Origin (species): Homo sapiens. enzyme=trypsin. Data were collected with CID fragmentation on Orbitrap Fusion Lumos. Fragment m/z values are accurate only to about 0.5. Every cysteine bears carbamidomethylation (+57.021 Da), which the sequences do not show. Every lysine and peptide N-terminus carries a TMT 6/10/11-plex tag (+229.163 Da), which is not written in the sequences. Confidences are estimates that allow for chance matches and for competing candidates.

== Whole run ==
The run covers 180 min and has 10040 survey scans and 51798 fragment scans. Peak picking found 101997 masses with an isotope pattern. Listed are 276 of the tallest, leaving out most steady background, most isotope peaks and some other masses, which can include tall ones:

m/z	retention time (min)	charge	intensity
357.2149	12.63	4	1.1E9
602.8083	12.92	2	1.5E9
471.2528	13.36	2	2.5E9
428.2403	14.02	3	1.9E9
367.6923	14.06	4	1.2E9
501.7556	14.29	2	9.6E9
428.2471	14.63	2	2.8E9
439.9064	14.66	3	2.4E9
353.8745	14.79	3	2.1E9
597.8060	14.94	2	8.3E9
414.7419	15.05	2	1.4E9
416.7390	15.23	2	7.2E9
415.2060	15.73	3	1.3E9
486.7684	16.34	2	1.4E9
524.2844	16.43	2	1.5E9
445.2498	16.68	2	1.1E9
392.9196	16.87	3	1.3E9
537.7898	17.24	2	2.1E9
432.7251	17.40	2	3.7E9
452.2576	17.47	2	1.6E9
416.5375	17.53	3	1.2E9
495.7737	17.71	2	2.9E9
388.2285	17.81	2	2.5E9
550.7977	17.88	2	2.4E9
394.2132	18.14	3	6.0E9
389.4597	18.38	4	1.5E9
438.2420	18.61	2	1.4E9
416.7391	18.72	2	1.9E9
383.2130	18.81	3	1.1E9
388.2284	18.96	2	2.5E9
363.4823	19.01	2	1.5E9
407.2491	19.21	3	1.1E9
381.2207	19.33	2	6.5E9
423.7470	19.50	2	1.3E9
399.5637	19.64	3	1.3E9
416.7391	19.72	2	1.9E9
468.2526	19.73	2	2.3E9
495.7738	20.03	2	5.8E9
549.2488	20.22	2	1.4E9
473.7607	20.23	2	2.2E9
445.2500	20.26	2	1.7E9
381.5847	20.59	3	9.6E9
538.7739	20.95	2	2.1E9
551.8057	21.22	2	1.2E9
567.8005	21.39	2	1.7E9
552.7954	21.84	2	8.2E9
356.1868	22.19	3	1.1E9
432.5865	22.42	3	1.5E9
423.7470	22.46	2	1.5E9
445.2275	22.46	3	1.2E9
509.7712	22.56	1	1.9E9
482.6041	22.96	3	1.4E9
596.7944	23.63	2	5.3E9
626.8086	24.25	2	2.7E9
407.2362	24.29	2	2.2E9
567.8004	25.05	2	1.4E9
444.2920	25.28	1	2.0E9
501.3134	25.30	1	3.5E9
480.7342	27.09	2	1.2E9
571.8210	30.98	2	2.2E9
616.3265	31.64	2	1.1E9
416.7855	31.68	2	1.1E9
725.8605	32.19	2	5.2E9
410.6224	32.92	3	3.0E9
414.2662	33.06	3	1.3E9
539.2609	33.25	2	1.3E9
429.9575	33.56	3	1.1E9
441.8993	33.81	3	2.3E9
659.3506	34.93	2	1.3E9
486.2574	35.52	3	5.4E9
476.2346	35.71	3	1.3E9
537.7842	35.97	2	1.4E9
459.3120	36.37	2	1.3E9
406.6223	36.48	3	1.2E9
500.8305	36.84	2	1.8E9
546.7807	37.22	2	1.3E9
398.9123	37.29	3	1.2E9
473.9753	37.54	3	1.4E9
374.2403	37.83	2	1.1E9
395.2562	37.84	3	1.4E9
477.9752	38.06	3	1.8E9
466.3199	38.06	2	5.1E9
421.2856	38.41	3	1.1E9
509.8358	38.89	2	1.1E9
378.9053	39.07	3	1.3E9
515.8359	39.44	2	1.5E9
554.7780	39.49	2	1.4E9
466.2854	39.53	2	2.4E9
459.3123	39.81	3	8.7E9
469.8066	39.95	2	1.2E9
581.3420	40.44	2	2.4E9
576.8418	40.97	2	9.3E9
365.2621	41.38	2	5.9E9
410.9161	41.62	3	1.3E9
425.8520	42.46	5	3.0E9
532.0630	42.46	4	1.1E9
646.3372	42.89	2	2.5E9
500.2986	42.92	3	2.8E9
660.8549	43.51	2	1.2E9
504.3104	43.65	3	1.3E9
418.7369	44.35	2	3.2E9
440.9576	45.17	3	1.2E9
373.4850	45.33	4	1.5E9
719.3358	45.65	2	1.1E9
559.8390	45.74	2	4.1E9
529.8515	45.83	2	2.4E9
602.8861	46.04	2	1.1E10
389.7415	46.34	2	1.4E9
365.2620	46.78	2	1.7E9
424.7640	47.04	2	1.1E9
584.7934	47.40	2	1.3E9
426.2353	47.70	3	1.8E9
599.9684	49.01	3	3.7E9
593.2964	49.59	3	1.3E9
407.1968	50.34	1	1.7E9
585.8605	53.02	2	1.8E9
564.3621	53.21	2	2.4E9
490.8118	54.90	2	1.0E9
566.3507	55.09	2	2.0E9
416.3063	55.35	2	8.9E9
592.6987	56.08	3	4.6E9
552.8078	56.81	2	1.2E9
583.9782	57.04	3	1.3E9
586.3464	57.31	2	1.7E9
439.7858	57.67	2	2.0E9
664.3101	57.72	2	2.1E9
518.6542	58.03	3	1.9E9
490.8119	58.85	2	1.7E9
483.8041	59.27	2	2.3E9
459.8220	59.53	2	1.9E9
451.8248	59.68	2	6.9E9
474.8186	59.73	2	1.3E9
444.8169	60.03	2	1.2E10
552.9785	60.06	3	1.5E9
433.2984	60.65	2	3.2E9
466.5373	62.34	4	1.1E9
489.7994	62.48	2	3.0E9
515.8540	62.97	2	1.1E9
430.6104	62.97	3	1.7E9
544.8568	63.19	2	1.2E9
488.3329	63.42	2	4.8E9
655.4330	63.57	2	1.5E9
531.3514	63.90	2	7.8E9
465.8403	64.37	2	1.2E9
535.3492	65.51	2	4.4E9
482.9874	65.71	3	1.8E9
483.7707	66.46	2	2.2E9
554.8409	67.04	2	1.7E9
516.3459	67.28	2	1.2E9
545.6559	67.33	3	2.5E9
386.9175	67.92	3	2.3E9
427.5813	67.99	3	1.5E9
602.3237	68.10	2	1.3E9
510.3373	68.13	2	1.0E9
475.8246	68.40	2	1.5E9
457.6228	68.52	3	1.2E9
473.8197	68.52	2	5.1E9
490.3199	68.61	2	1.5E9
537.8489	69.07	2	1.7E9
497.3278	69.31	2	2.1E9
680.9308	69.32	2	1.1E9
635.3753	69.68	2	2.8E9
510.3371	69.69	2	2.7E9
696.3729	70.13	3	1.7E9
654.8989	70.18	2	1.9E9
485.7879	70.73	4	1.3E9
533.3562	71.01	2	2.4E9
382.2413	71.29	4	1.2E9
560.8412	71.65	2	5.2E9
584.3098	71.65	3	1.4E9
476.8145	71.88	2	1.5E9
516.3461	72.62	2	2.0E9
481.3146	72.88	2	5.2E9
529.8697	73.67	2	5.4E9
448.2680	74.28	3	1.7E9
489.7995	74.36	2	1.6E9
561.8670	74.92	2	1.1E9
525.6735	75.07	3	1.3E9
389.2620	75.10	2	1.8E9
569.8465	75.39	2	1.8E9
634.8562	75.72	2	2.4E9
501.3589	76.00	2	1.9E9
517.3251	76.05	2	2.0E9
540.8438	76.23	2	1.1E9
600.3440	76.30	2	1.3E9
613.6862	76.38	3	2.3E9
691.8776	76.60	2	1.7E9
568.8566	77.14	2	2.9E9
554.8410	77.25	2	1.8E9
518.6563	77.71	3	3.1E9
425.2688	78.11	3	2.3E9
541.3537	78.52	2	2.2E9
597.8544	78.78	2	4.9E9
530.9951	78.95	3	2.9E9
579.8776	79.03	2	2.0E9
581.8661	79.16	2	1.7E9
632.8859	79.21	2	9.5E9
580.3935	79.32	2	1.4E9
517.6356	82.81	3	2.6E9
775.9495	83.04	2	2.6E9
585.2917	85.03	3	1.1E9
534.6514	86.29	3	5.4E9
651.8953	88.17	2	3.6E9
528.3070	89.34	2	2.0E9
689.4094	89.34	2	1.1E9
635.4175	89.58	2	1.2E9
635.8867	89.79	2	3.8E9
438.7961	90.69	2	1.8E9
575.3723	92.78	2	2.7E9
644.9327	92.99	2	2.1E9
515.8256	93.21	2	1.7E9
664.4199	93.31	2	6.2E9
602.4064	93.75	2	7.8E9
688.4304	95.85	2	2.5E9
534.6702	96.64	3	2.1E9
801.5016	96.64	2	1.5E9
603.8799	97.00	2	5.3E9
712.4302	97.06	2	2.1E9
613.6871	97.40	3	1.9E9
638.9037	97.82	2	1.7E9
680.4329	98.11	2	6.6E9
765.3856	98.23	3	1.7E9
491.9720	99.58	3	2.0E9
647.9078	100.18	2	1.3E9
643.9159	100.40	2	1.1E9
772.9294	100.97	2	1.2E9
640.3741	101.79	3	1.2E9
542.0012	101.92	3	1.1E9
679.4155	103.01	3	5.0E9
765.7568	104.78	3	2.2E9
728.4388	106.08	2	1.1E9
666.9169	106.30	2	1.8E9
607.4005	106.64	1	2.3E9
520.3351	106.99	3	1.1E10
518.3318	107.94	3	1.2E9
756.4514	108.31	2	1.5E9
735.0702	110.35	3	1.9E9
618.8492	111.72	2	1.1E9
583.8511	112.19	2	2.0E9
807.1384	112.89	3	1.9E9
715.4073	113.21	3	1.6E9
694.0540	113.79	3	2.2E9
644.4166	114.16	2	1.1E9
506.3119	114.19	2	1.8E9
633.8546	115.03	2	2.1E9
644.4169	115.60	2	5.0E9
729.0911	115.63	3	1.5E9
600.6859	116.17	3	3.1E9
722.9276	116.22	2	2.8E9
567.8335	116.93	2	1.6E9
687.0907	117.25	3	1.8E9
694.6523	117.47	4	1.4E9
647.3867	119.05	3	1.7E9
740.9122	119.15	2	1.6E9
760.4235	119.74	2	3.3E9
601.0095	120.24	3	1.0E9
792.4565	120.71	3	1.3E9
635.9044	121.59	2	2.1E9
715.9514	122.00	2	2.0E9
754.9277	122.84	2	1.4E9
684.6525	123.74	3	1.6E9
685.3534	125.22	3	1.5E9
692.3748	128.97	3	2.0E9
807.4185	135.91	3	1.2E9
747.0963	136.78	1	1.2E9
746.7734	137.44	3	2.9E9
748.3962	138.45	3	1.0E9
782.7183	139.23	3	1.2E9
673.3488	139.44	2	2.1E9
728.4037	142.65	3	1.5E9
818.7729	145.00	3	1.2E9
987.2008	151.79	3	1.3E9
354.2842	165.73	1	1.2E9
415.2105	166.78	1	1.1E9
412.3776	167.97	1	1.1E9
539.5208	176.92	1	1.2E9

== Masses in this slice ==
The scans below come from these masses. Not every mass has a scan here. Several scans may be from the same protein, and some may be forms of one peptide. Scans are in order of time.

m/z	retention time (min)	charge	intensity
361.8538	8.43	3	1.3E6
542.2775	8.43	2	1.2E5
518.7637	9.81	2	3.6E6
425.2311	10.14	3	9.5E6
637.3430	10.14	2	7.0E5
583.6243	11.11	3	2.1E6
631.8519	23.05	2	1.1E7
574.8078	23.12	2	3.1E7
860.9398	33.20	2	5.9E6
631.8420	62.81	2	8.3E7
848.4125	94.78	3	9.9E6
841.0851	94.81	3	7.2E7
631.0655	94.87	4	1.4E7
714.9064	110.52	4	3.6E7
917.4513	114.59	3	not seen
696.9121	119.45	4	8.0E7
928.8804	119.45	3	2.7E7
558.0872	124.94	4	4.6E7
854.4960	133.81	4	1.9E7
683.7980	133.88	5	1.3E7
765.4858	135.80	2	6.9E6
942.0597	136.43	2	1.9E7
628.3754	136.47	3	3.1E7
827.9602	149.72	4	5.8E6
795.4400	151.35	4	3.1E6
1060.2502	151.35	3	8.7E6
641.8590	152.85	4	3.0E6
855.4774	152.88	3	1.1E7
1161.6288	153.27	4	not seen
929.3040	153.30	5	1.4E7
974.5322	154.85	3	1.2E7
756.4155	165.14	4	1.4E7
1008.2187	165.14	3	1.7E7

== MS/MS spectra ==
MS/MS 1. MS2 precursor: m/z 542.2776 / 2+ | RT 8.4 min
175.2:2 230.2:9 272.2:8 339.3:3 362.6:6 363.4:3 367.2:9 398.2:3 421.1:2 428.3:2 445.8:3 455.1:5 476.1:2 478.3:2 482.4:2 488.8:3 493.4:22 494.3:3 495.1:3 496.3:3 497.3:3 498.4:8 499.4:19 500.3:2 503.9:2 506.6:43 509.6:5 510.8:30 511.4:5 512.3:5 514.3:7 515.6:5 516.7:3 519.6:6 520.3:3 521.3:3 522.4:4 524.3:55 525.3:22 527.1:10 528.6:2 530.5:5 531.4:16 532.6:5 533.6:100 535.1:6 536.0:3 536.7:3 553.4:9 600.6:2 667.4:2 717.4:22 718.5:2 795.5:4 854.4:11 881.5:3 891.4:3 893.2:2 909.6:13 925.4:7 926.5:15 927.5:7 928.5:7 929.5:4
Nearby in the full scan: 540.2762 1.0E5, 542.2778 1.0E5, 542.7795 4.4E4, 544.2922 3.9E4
Peptide: HGENGANR [98%]
Annotation: 175.2 y1, 531.4 y5, 717.4 y7, 367.2 b1, 553.4 b3, 667.4 b4, 795.5 b6, 909.6 b7, 272.2 y2-NH3, 514.3 y5-NH3, 891.4 b7-H2O, 339.3 a1, 881.5 a7, 533.6 precursor-H2O(2+), 532.6 y5 M+1, 718.5 y7 M+1

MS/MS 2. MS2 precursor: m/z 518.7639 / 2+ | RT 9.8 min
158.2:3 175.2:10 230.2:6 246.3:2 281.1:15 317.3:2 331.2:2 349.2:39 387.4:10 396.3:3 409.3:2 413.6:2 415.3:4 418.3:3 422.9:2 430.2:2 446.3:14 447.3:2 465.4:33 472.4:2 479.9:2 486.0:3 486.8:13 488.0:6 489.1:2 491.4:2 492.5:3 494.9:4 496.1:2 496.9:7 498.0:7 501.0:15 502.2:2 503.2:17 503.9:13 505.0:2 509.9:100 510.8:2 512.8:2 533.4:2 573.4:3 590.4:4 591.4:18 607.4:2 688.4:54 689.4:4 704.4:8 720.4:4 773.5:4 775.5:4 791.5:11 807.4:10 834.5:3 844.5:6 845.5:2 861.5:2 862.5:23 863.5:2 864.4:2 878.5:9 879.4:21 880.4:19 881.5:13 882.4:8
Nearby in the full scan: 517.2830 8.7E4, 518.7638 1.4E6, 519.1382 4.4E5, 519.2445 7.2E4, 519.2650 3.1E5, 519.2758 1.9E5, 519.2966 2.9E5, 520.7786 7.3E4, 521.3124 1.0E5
Peptide: SESGNSAR [99%]
Annotation: 175.2 y1, 246.3 y2, 591.4 y6, 720.4 y7, 317.3 b1, 446.3 b2, 533.4 b3, 590.4 b4, 704.4 b5, 791.5 b6, 862.5 b7, 158.2 y1-NH3, 773.5 b6-H2O, 844.5 b7-H2O, 418.3 a2, 834.5 a7, 509.9 precursor-H2O(2+), 863.5 b7 M+1

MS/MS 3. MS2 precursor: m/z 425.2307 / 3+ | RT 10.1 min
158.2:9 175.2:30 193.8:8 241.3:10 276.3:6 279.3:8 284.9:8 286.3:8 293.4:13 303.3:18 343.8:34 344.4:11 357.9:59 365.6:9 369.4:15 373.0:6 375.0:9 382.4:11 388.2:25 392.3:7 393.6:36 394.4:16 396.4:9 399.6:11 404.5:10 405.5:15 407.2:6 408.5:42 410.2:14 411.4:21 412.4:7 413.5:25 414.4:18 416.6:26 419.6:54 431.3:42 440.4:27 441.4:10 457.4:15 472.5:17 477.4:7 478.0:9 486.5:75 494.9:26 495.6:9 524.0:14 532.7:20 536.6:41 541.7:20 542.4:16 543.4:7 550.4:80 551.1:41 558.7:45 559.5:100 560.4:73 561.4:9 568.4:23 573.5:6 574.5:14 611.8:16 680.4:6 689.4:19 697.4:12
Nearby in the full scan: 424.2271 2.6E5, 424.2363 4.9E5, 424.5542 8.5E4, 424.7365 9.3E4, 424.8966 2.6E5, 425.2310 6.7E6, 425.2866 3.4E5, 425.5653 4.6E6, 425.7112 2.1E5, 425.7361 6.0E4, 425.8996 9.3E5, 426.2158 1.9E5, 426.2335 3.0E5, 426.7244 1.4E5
Peptide: RAQEEQQR [99%]
Annotation: 175.2 y1, 303.3 y2, 431.3 y3, 689.4 y5, 193.8 b1(2+), 457.4 b2, 293.4 b3(2+), 357.9 b4(2+), 486.5 b6(2+), 550.4 b7(2+), 286.3 y2-NH3, 440.4 b2-NH3, 568.4 b3-NH3, 477.4 b6-H2O(2+), 419.6 precursor-H2O(3+), 441.4 b2-NH3 M+1

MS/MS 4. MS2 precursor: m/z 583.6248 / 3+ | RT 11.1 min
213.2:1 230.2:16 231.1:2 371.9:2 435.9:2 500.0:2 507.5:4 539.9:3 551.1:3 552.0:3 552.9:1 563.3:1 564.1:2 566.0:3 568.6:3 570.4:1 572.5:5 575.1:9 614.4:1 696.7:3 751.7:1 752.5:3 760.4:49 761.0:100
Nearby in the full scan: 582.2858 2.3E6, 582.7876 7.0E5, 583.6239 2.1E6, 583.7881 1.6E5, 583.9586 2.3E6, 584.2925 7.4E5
Peptide: QQQQQQQHQQPN [80%]
Annotation: 230.2 y2, 568.6 y9(2+), 500.0 b6(2+), 760.4 b10(2+)

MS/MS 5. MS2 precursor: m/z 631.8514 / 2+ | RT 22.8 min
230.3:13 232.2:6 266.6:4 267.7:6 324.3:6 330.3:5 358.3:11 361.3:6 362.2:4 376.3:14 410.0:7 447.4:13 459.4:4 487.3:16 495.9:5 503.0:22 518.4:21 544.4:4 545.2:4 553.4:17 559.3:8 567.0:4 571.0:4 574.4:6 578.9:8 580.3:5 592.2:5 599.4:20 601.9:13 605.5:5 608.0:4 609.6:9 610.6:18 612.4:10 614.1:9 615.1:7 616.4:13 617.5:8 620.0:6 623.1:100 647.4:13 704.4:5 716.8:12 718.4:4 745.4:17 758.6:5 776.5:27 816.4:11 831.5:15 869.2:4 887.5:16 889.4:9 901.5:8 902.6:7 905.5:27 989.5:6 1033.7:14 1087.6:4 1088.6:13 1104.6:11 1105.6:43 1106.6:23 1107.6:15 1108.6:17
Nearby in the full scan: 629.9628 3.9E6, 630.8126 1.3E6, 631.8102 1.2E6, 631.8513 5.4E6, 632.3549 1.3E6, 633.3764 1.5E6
Peptide: QEEEAAK [99%]
Annotation: 376.3 y1, 447.4 y2, 518.4 y3, 647.4 y4, 324.3 y4(2+), 776.5 y5, 905.5 y6, 358.3 b1, 487.3 b2, 616.4 b3, 745.4 b4, 816.4 b5, 758.6 y5-H2O, 599.4 b3-NH3, 330.3 a1, 459.4 a2, 887.5 b6 or y6-H2O, 623.1 precursor-H2O(2+)

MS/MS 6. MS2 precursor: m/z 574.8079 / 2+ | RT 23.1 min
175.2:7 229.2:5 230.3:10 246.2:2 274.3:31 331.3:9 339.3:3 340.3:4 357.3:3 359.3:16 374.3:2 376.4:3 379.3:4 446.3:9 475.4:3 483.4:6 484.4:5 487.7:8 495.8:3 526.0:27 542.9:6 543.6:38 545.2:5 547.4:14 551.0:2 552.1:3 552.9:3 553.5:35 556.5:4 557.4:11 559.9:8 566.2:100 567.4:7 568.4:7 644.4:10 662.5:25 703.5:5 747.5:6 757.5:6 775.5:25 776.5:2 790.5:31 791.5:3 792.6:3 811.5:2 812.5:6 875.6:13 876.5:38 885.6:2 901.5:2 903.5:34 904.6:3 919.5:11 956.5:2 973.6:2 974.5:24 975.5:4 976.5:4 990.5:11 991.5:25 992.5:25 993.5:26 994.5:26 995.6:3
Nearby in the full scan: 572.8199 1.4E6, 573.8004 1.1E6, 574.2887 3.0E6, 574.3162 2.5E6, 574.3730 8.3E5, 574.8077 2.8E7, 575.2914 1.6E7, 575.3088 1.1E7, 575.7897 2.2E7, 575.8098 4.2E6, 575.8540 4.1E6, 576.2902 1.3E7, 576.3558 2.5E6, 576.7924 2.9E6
Peptide: ESESLQAR [99%]
Annotation: 175.2 y1, 246.2 y2, 374.3 y3, 703.5 y6, 790.5 y7, 359.3 b1, 446.3 b2, 662.5 b4, 775.5 b5, 903.5 b6, 974.5 b7, 229.2 y2-NH3, 357.3 y3-NH3, 644.4 b4-H2O, 757.5 b5-H2O, 885.6 b6-H2O, 956.5 b7-H2O, 331.3 a1, 547.4 a3, 747.5 a5, 875.6 a6, 557.4 b3-H2O or y5-NH3, 566.2 precursor-H2O(2+), 776.5 b5 M+1, 791.5 y7 M+1, 904.6 b6 M+1, 975.5 b7 M+1

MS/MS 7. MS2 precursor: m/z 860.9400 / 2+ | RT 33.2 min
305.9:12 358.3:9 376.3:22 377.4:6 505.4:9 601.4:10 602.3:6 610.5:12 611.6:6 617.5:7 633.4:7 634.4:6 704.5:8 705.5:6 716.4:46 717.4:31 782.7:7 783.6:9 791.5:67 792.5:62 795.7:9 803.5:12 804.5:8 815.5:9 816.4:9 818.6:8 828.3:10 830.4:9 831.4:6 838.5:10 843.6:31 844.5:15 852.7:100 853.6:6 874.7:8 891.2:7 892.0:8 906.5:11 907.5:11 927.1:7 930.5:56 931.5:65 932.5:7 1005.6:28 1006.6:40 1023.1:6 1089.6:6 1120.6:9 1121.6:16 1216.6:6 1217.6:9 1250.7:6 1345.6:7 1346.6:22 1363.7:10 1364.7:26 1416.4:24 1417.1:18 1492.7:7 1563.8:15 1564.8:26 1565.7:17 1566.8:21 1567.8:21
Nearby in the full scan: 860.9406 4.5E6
Peptide: QNEDVDSAQEK [99%]
Annotation: 376.3 y1, 505.4 y2, 633.4 y3, 704.5 y4, 791.5 y5, 906.5 y6, 1005.6 y7, 1120.6 y8, 1363.7 y10, 358.3 b1, 601.4 b3, 716.4 b4, 815.5 b5, 930.5 b6, 1216.6 b9, 1345.6 b10, 1346.6 y10-NH3, 377.4 y1 M+1

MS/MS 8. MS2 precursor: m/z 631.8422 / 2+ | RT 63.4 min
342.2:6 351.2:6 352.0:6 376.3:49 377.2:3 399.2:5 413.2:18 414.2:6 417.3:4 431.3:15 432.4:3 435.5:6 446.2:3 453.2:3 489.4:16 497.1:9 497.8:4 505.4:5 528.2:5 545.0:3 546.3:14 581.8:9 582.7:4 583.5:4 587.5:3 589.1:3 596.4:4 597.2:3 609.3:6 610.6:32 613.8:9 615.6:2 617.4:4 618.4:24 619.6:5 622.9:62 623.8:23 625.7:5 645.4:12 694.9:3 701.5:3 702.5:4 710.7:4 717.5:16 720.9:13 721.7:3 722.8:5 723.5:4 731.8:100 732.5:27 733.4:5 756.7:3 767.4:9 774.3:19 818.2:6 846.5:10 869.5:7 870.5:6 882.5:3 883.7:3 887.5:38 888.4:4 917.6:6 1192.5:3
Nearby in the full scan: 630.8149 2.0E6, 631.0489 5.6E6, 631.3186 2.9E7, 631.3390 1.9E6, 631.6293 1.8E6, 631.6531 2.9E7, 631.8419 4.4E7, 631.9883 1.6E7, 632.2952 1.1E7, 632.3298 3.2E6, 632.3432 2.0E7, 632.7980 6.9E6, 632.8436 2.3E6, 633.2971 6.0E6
Peptide: none found

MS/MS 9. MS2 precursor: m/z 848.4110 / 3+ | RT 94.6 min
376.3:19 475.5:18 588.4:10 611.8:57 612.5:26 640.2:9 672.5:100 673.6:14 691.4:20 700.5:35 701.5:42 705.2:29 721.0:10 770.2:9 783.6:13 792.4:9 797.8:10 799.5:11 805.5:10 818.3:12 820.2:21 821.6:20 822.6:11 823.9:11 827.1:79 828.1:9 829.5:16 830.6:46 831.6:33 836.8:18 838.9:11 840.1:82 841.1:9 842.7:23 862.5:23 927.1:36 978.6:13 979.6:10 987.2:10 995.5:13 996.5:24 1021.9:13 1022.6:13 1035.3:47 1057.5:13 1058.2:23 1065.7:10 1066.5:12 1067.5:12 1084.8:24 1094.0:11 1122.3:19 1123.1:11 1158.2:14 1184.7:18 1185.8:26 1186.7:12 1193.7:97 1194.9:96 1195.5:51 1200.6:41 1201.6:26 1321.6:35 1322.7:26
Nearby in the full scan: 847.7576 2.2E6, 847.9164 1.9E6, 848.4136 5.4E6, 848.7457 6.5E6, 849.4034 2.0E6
Peptide: AEASIQAGAGDGEWEESEVK and a sodium ion in place of a proton (+21.982 Da), position not fixed by the fragments [90%]
Annotation: 376.3 y1, 691.4 y4, 672.5 y9(2+), 978.6 y16(2+), 1021.9 y17(2+), 1057.5 y18(2+), 1122.3 y19(2+), 588.4 b4, 701.5 b5, 829.5 b6, 1200.6 b11, 705.2 b13(2+), 797.8 b14(2+), 862.5 b15(2+), 927.1 b16(2+), 1035.3 b18(2+), 1084.8 b19(2+), 475.5 y2 or y6(2+), 842.7 precursor-H2O(3+), 1201.6 b11 M+1

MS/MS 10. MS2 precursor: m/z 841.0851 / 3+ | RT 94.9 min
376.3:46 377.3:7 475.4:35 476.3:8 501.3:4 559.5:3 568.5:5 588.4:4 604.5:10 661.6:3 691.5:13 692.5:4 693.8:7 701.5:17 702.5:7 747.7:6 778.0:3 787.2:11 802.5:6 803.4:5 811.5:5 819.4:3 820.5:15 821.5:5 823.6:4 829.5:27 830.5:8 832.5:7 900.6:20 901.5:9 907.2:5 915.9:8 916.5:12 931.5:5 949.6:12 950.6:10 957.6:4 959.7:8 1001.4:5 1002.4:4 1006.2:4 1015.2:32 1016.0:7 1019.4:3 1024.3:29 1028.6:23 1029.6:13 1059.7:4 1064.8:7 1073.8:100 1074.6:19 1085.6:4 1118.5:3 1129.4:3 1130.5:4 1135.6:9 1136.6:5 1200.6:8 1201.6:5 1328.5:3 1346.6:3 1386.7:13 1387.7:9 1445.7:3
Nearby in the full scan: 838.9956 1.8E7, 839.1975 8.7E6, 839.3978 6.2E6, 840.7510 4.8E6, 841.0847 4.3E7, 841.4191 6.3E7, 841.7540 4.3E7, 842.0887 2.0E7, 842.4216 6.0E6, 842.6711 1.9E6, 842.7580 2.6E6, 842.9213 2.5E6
Against scan 9, this peptide measures about 21.98 Da lighter. Shared peaks include scan 9's b4, b5, b6, b11, y1 and y4. Shifted by that mass, divided by the ion's charge: that scan's b13(2+) to 693.8, b14(2+) to 787.2, b16(2+) to 915.9, b18(2+) to 1024.3, b19(2+) to 1073.8.
Peptide: AEASIQAGAGDGEWEESEVK [99%]
Annotation: 376.3 y1, 475.4 y2, 604.5 y3, 691.5 y4, 820.5 y5, 949.6 y6, 1135.6 y7, 568.5 y7(2+), 501.3 b3, 588.4 b4, 701.5 b5, 829.5 b6, 900.6 b7, 957.6 b8, 1028.6 b9, 1085.6 b10, 1200.6 b11, 1386.7 b13, 693.8 b13(2+), 787.2 b14(2+), 915.9 b16(2+), 959.7 b17(2+), 1024.3 b18(2+), 1073.8 b19(2+), 931.5 y6-H2O, 778.0 b14-H2O(2+), 1015.2 b18-H2O(2+), 377.3 y1 M+1, 476.3 y2 M+1, 692.5 y4 M+1, 702.5 b5 M+1, 821.5 y5 M+1, 830.5 b6 M+1, 901.5 b7 M+1, 1029.6 b9 M+1, 1136.6 y7 M+1, 1201.6 b11 M+1, 1387.7 b13 M+1

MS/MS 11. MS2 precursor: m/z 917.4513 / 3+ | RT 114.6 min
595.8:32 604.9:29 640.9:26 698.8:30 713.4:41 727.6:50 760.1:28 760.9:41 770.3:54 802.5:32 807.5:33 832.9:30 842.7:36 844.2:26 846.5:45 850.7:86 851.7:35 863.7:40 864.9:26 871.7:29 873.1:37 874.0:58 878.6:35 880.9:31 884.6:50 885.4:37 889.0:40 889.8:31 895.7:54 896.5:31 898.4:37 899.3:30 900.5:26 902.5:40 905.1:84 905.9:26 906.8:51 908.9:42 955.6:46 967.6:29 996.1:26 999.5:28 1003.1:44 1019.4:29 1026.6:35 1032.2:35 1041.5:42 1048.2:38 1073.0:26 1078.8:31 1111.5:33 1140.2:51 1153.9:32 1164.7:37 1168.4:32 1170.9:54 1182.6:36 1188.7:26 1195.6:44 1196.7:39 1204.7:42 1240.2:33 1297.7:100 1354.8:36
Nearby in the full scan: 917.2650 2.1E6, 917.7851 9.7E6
Peptide: SMFLQMGTTAGPSGEAGGGAGLAEAPR [90%]
Annotation: 713.4 y7, 955.6 y11, 1026.6 y12, 698.8 y16(2+), 727.6 y17(2+), 1078.8 y24(2+), 967.6 b6, 1297.7 b10, 1354.8 b11, 1019.4 b20(2+), 1048.2 b21(2+), 1140.2 b23(2+), 1204.7 b24(2+), 1240.2 b25(2+), 898.4 y10 or b16(2+)

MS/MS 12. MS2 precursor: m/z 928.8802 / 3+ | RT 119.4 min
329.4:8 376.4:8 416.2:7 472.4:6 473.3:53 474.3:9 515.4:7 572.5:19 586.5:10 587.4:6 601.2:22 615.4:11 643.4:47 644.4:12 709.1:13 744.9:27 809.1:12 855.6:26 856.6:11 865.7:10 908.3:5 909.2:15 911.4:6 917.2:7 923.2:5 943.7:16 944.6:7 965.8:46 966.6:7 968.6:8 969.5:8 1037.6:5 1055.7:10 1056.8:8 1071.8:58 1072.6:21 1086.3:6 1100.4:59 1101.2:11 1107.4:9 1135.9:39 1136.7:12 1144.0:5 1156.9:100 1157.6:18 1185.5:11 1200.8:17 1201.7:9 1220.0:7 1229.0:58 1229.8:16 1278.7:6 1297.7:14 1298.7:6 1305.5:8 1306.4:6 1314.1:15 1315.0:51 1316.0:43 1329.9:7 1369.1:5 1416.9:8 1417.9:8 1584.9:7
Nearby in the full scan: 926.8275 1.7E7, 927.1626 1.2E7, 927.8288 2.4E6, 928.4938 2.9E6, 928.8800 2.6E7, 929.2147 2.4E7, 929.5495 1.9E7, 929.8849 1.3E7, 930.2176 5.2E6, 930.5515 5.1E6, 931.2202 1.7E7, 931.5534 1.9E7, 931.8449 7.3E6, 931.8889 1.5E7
Peptide: VSVGAPDLSLEASEGSIKLPK [99%]
Annotation: 376.4 y1, 473.3 y2, 586.5 y3, 943.7 y4, 472.4 y4(2+), 1056.8 y5, 1200.8 y7, 601.2 y7(2+), 1329.9 y8, 1416.9 y9, 744.9 y10(2+), 809.1 y11(2+), 865.7 y12(2+), 909.2 y13(2+), 965.8 y14(2+), 1071.8 y16(2+), 1107.4 y17(2+), 1135.9 y18(2+), 1185.5 y19(2+), 1229.0 y20(2+), 329.4 b1, 416.2 b2, 515.4 b3, 643.4 b5, 855.6 b7, 968.6 b8, 1055.7 b9, 1297.7 b11, 1584.9 b14, 1100.4 b18(2+), 1156.9 b19(2+), 1037.6 b9-H2O, 615.4 a5, 572.5 y6(2+) or b4, 923.2 precursor-H2O(3+), 474.3 y2 M+1, 644.4 b5 M+1, 856.6 b7 M+1, 944.6 y4 M+1, 1201.7 y7 M+1, 1298.7 b11 M+1, 1417.9 y9 M+1

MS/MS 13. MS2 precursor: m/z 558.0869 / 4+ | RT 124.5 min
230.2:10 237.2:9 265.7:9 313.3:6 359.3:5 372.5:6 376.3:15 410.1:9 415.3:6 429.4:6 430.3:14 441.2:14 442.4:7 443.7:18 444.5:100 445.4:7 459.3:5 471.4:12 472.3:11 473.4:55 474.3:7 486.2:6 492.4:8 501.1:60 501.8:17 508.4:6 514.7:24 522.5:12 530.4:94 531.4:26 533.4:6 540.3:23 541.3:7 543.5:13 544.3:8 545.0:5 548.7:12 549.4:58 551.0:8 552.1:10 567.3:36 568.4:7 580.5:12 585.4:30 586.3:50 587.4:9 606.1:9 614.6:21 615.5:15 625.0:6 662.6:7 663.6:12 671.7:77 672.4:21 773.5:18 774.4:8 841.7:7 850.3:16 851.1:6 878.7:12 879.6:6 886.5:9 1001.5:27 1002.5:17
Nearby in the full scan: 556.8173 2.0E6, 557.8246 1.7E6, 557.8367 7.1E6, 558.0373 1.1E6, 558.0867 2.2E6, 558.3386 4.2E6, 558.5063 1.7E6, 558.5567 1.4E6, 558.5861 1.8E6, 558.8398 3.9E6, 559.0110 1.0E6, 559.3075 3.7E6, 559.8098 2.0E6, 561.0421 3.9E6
Peptide: no confident match

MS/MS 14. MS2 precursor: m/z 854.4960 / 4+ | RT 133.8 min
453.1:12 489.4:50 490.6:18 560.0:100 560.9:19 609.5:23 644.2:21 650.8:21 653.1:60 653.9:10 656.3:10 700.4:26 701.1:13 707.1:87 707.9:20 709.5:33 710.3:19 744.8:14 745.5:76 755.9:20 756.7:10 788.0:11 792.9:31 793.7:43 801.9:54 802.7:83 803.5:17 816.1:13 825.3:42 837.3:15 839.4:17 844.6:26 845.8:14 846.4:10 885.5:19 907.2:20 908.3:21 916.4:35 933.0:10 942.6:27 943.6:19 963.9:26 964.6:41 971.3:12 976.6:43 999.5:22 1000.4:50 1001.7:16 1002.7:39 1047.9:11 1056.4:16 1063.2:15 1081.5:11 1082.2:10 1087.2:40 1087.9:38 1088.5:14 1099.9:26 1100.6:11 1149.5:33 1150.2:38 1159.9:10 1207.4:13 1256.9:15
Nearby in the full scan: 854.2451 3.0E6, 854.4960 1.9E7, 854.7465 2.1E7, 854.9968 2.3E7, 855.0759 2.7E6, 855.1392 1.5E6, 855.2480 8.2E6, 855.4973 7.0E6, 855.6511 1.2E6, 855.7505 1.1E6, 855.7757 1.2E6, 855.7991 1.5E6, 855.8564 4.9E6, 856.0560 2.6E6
Peptide: MKGEVDVSLANVEGDLKGPALDIK [99%]
Annotation: 489.4 y2, 885.5 y6, 942.6 y7, 707.1 y9(2+), 963.9 y14(2+), 999.5 y15(2+), 1056.4 y16(2+), 1099.9 y17(2+), 1149.5 y18(2+), 453.1 b4(2+), 560.0 b6(2+), 609.5 b7(2+), 653.1 b8(2+), 709.5 b9(2+), 801.9 b11(2+), 916.4 b13(2+), 825.3 b17(3+), 976.6 b22(3+), 907.2 y13(2+) or b13-H2O(2+), 490.6 y2 M+1, 943.6 y7 M+1

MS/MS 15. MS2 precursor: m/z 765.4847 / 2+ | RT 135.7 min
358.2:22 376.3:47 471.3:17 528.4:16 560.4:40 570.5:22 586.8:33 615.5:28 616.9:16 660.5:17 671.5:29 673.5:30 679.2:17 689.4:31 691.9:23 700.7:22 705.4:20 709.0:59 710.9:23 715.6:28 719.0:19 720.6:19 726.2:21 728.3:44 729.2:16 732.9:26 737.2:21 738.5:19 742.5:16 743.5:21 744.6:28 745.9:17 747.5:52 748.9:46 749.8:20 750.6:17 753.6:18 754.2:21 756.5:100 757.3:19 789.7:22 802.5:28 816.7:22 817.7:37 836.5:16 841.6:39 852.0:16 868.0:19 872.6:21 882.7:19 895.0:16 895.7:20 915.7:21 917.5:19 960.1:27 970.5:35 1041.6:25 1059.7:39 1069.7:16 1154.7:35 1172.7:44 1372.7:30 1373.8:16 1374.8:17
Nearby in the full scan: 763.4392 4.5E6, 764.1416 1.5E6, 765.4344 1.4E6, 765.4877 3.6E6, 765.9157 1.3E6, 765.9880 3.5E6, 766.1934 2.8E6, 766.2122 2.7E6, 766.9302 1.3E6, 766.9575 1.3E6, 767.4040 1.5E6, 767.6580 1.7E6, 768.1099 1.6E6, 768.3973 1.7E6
Peptide: QLGSLIEALK [99%]
Annotation: 376.3 y1, 560.4 y3, 689.4 y4, 802.5 y5, 915.7 y6, 1059.7 y8, 1172.7 y9, 586.8 y9(2+), 358.2 b1, 471.3 b2, 528.4 b3, 615.5 b4, 841.6 b6, 970.5 b7, 1041.6 b8, 1154.7 b9, 671.5 y4-H2O, 756.5 precursor-H2O(2+)

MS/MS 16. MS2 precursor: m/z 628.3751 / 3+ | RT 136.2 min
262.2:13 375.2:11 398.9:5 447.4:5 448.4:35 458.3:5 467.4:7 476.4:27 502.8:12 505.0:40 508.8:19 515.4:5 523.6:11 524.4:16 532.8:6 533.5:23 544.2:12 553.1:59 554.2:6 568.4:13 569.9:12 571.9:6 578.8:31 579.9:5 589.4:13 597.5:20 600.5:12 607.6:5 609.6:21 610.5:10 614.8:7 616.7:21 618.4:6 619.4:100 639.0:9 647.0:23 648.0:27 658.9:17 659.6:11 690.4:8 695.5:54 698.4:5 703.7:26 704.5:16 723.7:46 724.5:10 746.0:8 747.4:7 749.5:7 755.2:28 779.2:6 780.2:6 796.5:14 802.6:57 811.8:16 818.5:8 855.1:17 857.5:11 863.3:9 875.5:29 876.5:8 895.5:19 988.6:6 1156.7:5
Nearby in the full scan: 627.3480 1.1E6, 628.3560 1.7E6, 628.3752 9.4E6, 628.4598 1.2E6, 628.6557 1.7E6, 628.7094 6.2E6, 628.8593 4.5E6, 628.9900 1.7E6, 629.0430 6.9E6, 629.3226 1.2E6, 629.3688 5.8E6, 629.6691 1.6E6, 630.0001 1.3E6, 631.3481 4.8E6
Peptide: LPGAIDVIGQTITISR [90%]
Annotation: 262.2 y2, 375.2 y3, 476.4 y4, 589.4 y5, 690.4 y6, 818.5 y7, 875.5 y8, 988.6 y9, 544.2 y10(2+), 658.9 y12(2+), 568.4 b4, 796.5 b6, 895.5 b7, 448.4 b7(2+), 505.0 b8(2+), 533.5 b9(2+), 597.5 b10(2+), 648.0 b11(2+), 755.2 b13(2+), 811.8 b14(2+), 855.1 b15(2+), 458.3 y4-H2O, 524.4 b9-H2O(2+), 639.0 b11-H2O(2+), 695.5 b12-H2O(2+), 746.0 b13-H2O(2+), 802.6 b14-H2O(2+), 876.5 y8 M+1

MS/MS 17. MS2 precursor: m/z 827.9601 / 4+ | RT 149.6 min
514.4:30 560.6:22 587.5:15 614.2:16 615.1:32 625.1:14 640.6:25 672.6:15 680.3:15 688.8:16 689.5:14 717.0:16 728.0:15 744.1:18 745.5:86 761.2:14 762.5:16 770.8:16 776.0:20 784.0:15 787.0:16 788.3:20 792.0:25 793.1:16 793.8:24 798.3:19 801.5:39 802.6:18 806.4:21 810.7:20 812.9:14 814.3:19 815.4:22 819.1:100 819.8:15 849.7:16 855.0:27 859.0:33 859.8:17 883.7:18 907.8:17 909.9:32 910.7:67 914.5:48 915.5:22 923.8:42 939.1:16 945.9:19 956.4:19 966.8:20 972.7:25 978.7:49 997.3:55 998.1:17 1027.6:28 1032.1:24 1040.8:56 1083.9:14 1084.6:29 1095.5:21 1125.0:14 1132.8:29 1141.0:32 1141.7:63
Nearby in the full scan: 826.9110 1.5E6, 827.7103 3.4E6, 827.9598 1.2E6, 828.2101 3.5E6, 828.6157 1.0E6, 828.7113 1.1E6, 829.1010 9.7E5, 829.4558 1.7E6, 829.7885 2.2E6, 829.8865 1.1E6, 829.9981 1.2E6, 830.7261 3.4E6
Peptide: ISELEIINSSFENILQEKEQEK as its M+1 isotope [95%]
Annotation: 762.5 y4, 859.0 y10(2+), 923.8 y11(2+), 997.3 y12(2+), 1040.8 y13(2+), 1141.0 y15(2+), 801.5 b5, 914.5 b6, 1027.6 b7, 909.9 b14(2+), 966.8 b15(2+), 802.6 b5 M+1, 915.5 b6 M+1

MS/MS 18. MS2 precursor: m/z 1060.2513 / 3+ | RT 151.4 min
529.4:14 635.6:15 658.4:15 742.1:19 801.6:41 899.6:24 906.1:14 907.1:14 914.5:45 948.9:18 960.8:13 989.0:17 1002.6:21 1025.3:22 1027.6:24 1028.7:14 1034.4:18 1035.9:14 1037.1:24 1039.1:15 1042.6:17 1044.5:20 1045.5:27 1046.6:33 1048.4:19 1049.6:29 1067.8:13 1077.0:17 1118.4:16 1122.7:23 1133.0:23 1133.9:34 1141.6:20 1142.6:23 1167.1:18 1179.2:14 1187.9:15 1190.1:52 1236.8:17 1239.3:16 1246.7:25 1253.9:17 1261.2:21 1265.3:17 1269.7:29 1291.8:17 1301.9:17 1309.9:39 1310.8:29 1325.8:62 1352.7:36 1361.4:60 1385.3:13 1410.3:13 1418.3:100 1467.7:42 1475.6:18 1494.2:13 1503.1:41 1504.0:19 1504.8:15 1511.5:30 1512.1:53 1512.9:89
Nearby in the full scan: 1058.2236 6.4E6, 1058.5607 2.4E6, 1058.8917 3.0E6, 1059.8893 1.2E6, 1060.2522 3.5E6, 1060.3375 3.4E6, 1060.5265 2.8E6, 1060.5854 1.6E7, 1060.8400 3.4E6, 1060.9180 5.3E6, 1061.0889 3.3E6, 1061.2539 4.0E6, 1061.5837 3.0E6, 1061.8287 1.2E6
Peptide: DNTQLLINQLWQLPTERVEEAIVAR [99%]
Annotation: 529.4 y5, 658.4 y6, 1042.6 y9, 742.1 y13(2+), 1077.0 y18(2+), 1133.0 y19(2+), 1190.1 y20(2+), 1246.7 y21(2+), 801.6 b5, 914.5 b6, 1027.6 b7, 1141.6 b8, 1269.7 b9, 1261.2 b19(2+), 1325.8 b20(2+), 1467.7 b23(2+), 1503.1 b24(2+), 1028.7 b7 M+1

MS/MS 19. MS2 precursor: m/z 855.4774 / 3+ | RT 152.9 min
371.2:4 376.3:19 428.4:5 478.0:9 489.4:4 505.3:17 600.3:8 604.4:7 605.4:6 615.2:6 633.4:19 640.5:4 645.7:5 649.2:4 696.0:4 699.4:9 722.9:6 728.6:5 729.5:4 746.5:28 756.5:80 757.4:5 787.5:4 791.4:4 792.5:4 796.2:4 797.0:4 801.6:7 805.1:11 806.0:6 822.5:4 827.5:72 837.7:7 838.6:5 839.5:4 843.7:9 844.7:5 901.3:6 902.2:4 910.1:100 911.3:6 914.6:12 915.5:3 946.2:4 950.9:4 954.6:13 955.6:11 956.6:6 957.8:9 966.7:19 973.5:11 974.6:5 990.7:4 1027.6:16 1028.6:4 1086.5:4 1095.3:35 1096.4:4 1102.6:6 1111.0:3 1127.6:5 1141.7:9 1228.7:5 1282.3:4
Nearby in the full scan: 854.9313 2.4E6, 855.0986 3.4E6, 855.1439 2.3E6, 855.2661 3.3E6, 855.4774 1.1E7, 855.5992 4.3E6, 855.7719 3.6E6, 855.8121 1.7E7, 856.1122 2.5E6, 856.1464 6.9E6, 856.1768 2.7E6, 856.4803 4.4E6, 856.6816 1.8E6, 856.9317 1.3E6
Peptide: ISELEIINSSFENILQEK [99%]
Annotation: 376.3 y1, 505.3 y2, 633.4 y3, 746.5 y4, 973.5 y6, 801.6 b5, 914.6 b6, 1027.6 b7, 1141.7 b8, 1228.7 b9, 910.1 b14(2+), 966.7 b15(2+), 1095.3 b17(2+), 787.5 b12-H2O(2+), 957.8 b15-H2O(2+), 915.5 b6 M+1, 974.6 y6 M+1, 1028.6 b7 M+1

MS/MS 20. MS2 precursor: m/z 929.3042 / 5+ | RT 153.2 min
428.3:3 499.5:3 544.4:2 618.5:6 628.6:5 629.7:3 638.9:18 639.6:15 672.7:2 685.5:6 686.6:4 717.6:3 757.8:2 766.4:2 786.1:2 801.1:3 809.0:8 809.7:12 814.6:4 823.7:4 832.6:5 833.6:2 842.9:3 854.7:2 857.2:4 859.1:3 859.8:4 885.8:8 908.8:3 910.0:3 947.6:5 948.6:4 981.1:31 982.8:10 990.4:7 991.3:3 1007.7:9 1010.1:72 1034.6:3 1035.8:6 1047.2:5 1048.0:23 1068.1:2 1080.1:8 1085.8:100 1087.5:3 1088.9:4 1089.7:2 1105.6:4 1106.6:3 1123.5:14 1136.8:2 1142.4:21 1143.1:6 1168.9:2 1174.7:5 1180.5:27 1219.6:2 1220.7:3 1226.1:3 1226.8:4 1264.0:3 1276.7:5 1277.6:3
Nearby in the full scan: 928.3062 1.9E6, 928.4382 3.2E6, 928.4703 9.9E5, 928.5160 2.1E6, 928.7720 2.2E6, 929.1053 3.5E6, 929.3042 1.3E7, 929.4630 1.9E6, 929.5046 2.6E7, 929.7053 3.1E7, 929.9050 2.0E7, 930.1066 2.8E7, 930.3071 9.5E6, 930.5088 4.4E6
Peptide: VVAEGFDSANGINISPDDKYIYVADILAHEIHVLEK [99%]
Annotation: 618.5 y3, 717.6 y4, 854.7 y5, 1142.4 y26(3+), 428.3 b2, 499.5 b3, 628.6 b4, 685.5 b5, 832.6 b6, 947.6 b7, 1034.6 b8, 1105.6 b9, 1219.6 b10, 1276.7 b11, 638.9 b11(2+), 809.0 b14(2+), 814.6 b6-H2O, 833.6 b6 M+1, 948.6 b7 M+1, 1106.6 b9 M+1, 1277.6 b11 M+1

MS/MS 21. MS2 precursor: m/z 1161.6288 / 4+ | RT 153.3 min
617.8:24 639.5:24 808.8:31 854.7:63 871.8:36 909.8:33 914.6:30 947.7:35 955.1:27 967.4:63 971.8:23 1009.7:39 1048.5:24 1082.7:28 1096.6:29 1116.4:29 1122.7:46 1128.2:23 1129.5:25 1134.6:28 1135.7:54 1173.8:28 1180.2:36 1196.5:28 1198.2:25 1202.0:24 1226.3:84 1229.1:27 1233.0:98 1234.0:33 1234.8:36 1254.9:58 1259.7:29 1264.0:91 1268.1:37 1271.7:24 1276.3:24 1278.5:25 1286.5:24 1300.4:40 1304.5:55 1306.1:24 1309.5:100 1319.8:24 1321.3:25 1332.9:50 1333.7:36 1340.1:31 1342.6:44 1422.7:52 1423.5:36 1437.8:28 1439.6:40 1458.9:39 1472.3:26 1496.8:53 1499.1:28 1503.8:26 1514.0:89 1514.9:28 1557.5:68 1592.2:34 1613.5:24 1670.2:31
Peptide: VVAEGFDSANGINISPDDKYIYVADILAHEIHVLEK as its M+1 isotope [95%]; or VVAEGFDSAN[Deamidated]GINISPDDKYIYVADILAHEIHVLEK [5%]
A deamidated peptide is hard to tell from a heavier isotope of the unmodified one.
Annotation (first sequence): 967.4 y6, 1096.6 y7, 1304.5 y9, 1128.2 y17(2+), 909.8 y19(3+), 1514.0 y22(2+), 1009.7 y22(3+), 1180.2 y27(3+), 1503.8 b13, 1276.3 b20(2+), 1332.9 b21(2+), 1499.1 b24(2+), 1613.5 b26(2+), 1670.2 b27(2+), 1309.5 b32(3+), 1342.6 b33(3+), 1286.5 y9-H2O

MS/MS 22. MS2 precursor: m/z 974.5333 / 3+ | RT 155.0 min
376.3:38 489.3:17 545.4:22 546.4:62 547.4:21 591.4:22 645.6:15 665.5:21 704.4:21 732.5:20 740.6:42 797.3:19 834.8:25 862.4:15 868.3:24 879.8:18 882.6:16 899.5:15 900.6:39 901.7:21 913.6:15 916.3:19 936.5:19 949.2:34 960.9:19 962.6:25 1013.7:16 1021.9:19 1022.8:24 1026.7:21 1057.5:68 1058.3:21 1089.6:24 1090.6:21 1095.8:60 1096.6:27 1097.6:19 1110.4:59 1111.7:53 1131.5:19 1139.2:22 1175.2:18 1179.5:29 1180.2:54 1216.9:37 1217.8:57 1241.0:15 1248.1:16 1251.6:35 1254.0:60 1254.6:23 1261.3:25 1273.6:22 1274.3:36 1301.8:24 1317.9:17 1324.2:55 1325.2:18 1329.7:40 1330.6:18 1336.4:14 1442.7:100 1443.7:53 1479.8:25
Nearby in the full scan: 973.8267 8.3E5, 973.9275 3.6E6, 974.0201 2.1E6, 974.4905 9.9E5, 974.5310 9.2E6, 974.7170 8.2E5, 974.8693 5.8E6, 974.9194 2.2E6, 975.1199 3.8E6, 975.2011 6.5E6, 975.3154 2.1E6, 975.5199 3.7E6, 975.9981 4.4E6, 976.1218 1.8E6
Peptide: GIEAGSEDIDILPN[Deamidated]GLAFFSVGLK [90%]
Annotation: 376.3 y1, 489.3 y2, 546.4 y3, 645.6 y4, 732.5 y5, 1026.7 y7, 1479.8 y12, 740.6 y12(2+), 797.3 y13(2+), 1089.6 y18(2+), 1329.7 b11, 665.5 b11(2+), 1442.7 b12, 1095.8 b19(2+), 1139.2 b20(2+), 1216.9 b22(2+), 1273.6 b23(2+), 547.4 y3 M+1, 1330.6 b11 M+1, 1443.7 b12 M+1

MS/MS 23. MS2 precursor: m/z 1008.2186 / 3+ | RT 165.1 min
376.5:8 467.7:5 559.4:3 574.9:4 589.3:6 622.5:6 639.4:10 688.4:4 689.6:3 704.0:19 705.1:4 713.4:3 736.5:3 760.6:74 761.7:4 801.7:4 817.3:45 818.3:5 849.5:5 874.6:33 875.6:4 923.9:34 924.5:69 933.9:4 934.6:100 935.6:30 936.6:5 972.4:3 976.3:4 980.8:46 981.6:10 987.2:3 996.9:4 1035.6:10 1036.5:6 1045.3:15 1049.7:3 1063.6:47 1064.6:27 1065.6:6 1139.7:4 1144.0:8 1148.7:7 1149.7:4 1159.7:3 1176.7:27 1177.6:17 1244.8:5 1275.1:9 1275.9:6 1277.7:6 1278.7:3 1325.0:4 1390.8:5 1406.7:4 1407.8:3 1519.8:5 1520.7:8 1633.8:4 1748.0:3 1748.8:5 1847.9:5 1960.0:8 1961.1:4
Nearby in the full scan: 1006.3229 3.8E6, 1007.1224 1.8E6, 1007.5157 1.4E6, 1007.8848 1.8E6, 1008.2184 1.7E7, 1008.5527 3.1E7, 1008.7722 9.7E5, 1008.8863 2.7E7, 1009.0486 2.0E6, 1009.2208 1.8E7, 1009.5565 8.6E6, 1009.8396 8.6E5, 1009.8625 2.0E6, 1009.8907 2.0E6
Peptide: EVMFLGELEEILDVIEPSQFVK [99%]
Annotation: 622.5 y3, 934.6 y6, 467.7 y6(2+), 1063.6 y7, 1176.7 y8, 1390.8 y10, 1144.0 y18(2+), 589.3 b3, 736.5 b4, 849.5 b5, 1035.6 b7, 1148.7 b8, 1277.7 b9, 639.4 b9(2+), 1406.7 b10, 704.0 b10(2+), 1519.8 b11, 760.6 b11(2+), 817.3 b12(2+), 1748.0 b13, 874.6 b13(2+), 923.9 b14(2+), 1960.0 b15, 980.8 b15(2+), 1045.3 b16(2+), 1275.1 b20(2+), 1159.7 y8-NH3, 935.6 y6 M+1, 1036.5 b7 M+1, 1064.6 y7 M+1, 1149.7 b8 M+1, 1177.6 y8 M+1, 1278.7 b9 M+1, 1407.8 b10 M+1, 1961.1 b15 M+1

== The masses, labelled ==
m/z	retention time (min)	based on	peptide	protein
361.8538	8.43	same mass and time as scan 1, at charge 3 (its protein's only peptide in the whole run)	HGENGANR	NSMAF (rests on one peptide)
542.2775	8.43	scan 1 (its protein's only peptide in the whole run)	HGENGANR	NSMAF (rests on one peptide)
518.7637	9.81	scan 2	SESGNSAR	CDKN2AIP
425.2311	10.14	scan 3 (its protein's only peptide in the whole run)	RAQEEQQR	EIF2AK4 (rests on one peptide)
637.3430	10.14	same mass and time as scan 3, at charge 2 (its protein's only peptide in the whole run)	RAQEEQQR	EIF2AK4 (rests on one peptide)
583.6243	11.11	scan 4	QQQQQQQHQQPN (uncertain)	GIGYF2, if the peptide is right
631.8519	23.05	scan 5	QEEEAAK	GIGYF2
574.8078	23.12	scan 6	ESESLQAR	CENPF
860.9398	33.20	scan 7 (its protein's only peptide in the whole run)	QNEDVDSAQEK	CNOT8 (rests on one peptide)
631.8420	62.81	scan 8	unassigned	-
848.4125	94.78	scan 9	AEASIQAGAGDGEWEESEVK with a sodium ion in place of a proton (+21.982 Da) (unlocalised)	AHNAK
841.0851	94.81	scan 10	AEASIQAGAGDGEWEESEVK	AHNAK
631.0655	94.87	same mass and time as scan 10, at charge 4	AEASIQAGAGDGEWEESEVK	AHNAK
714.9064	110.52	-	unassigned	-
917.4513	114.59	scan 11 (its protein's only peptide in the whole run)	SMFLQMGTTAGPSGEAGGGAGLAEAPR	PPP1R9B (rests on one peptide)
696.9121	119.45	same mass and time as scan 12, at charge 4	VSVGAPDLSLEASEGSIKLPK	AHNAK
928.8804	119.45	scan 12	VSVGAPDLSLEASEGSIKLPK	AHNAK
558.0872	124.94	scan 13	unassigned	-
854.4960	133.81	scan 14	MKGEVDVSLANVEGDLKGPALDIK	AHNAK
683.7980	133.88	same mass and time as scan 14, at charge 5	MKGEVDVSLANVEGDLKGPALDIK	AHNAK
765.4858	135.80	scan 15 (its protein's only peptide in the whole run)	QLGSLIEALK	TRIM38 (rests on one peptide)
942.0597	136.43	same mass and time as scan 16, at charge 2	LPGAIDVIGQTITISR	FIP1L1
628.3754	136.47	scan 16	LPGAIDVIGQTITISR	FIP1L1
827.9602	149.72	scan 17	ISELEIINSSFENILQEKEQEK as its M+1 isotope	CENPF
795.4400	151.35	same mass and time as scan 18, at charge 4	DNTQLLINQLWQLPTERVEEAIVAR	RRS1
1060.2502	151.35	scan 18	DNTQLLINQLWQLPTERVEEAIVAR	RRS1
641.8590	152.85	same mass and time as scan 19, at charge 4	ISELEIINSSFENILQEK	CENPF
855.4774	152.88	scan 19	ISELEIINSSFENILQEK	CENPF
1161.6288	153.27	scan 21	VVAEGFDSANGINISPDDKYIYVADILAHEIHVLEK as its M+1 isotope	PON2
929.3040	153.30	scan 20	VVAEGFDSANGINISPDDKYIYVADILAHEIHVLEK	PON2
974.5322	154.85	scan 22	GIEAGSEDIDILPN[Deamidated]GLAFFSVGLK	PON2
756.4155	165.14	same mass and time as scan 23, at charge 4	EVMFLGELEEILDVIEPSQFVK	PPP2R5E
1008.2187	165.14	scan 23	EVMFLGELEEILDVIEPSQFVK	PPP2R5E

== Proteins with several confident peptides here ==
- Scans 6, 17 and 19: 3 peptides of Centromere protein F (CENPF, P49454). These scans cover residues 2071-2078 and 2408-2429 of its 3114 residues.
- Scans 9, 10, 12 and 14: 3 peptides of Neuroblast differentiation-associated protein AHNAK (AHNAK, Q09666). These scans cover residues 3233-3256, 5385-5405 and 5687-5706 of its 5890 residues.
- Scans 20, 21 and 22: 2 peptides of Serum paraoxonase/arylesterase 2 (PON2, Q15165). These scans cover residues 47-70 and 214-249 of its 354 residues.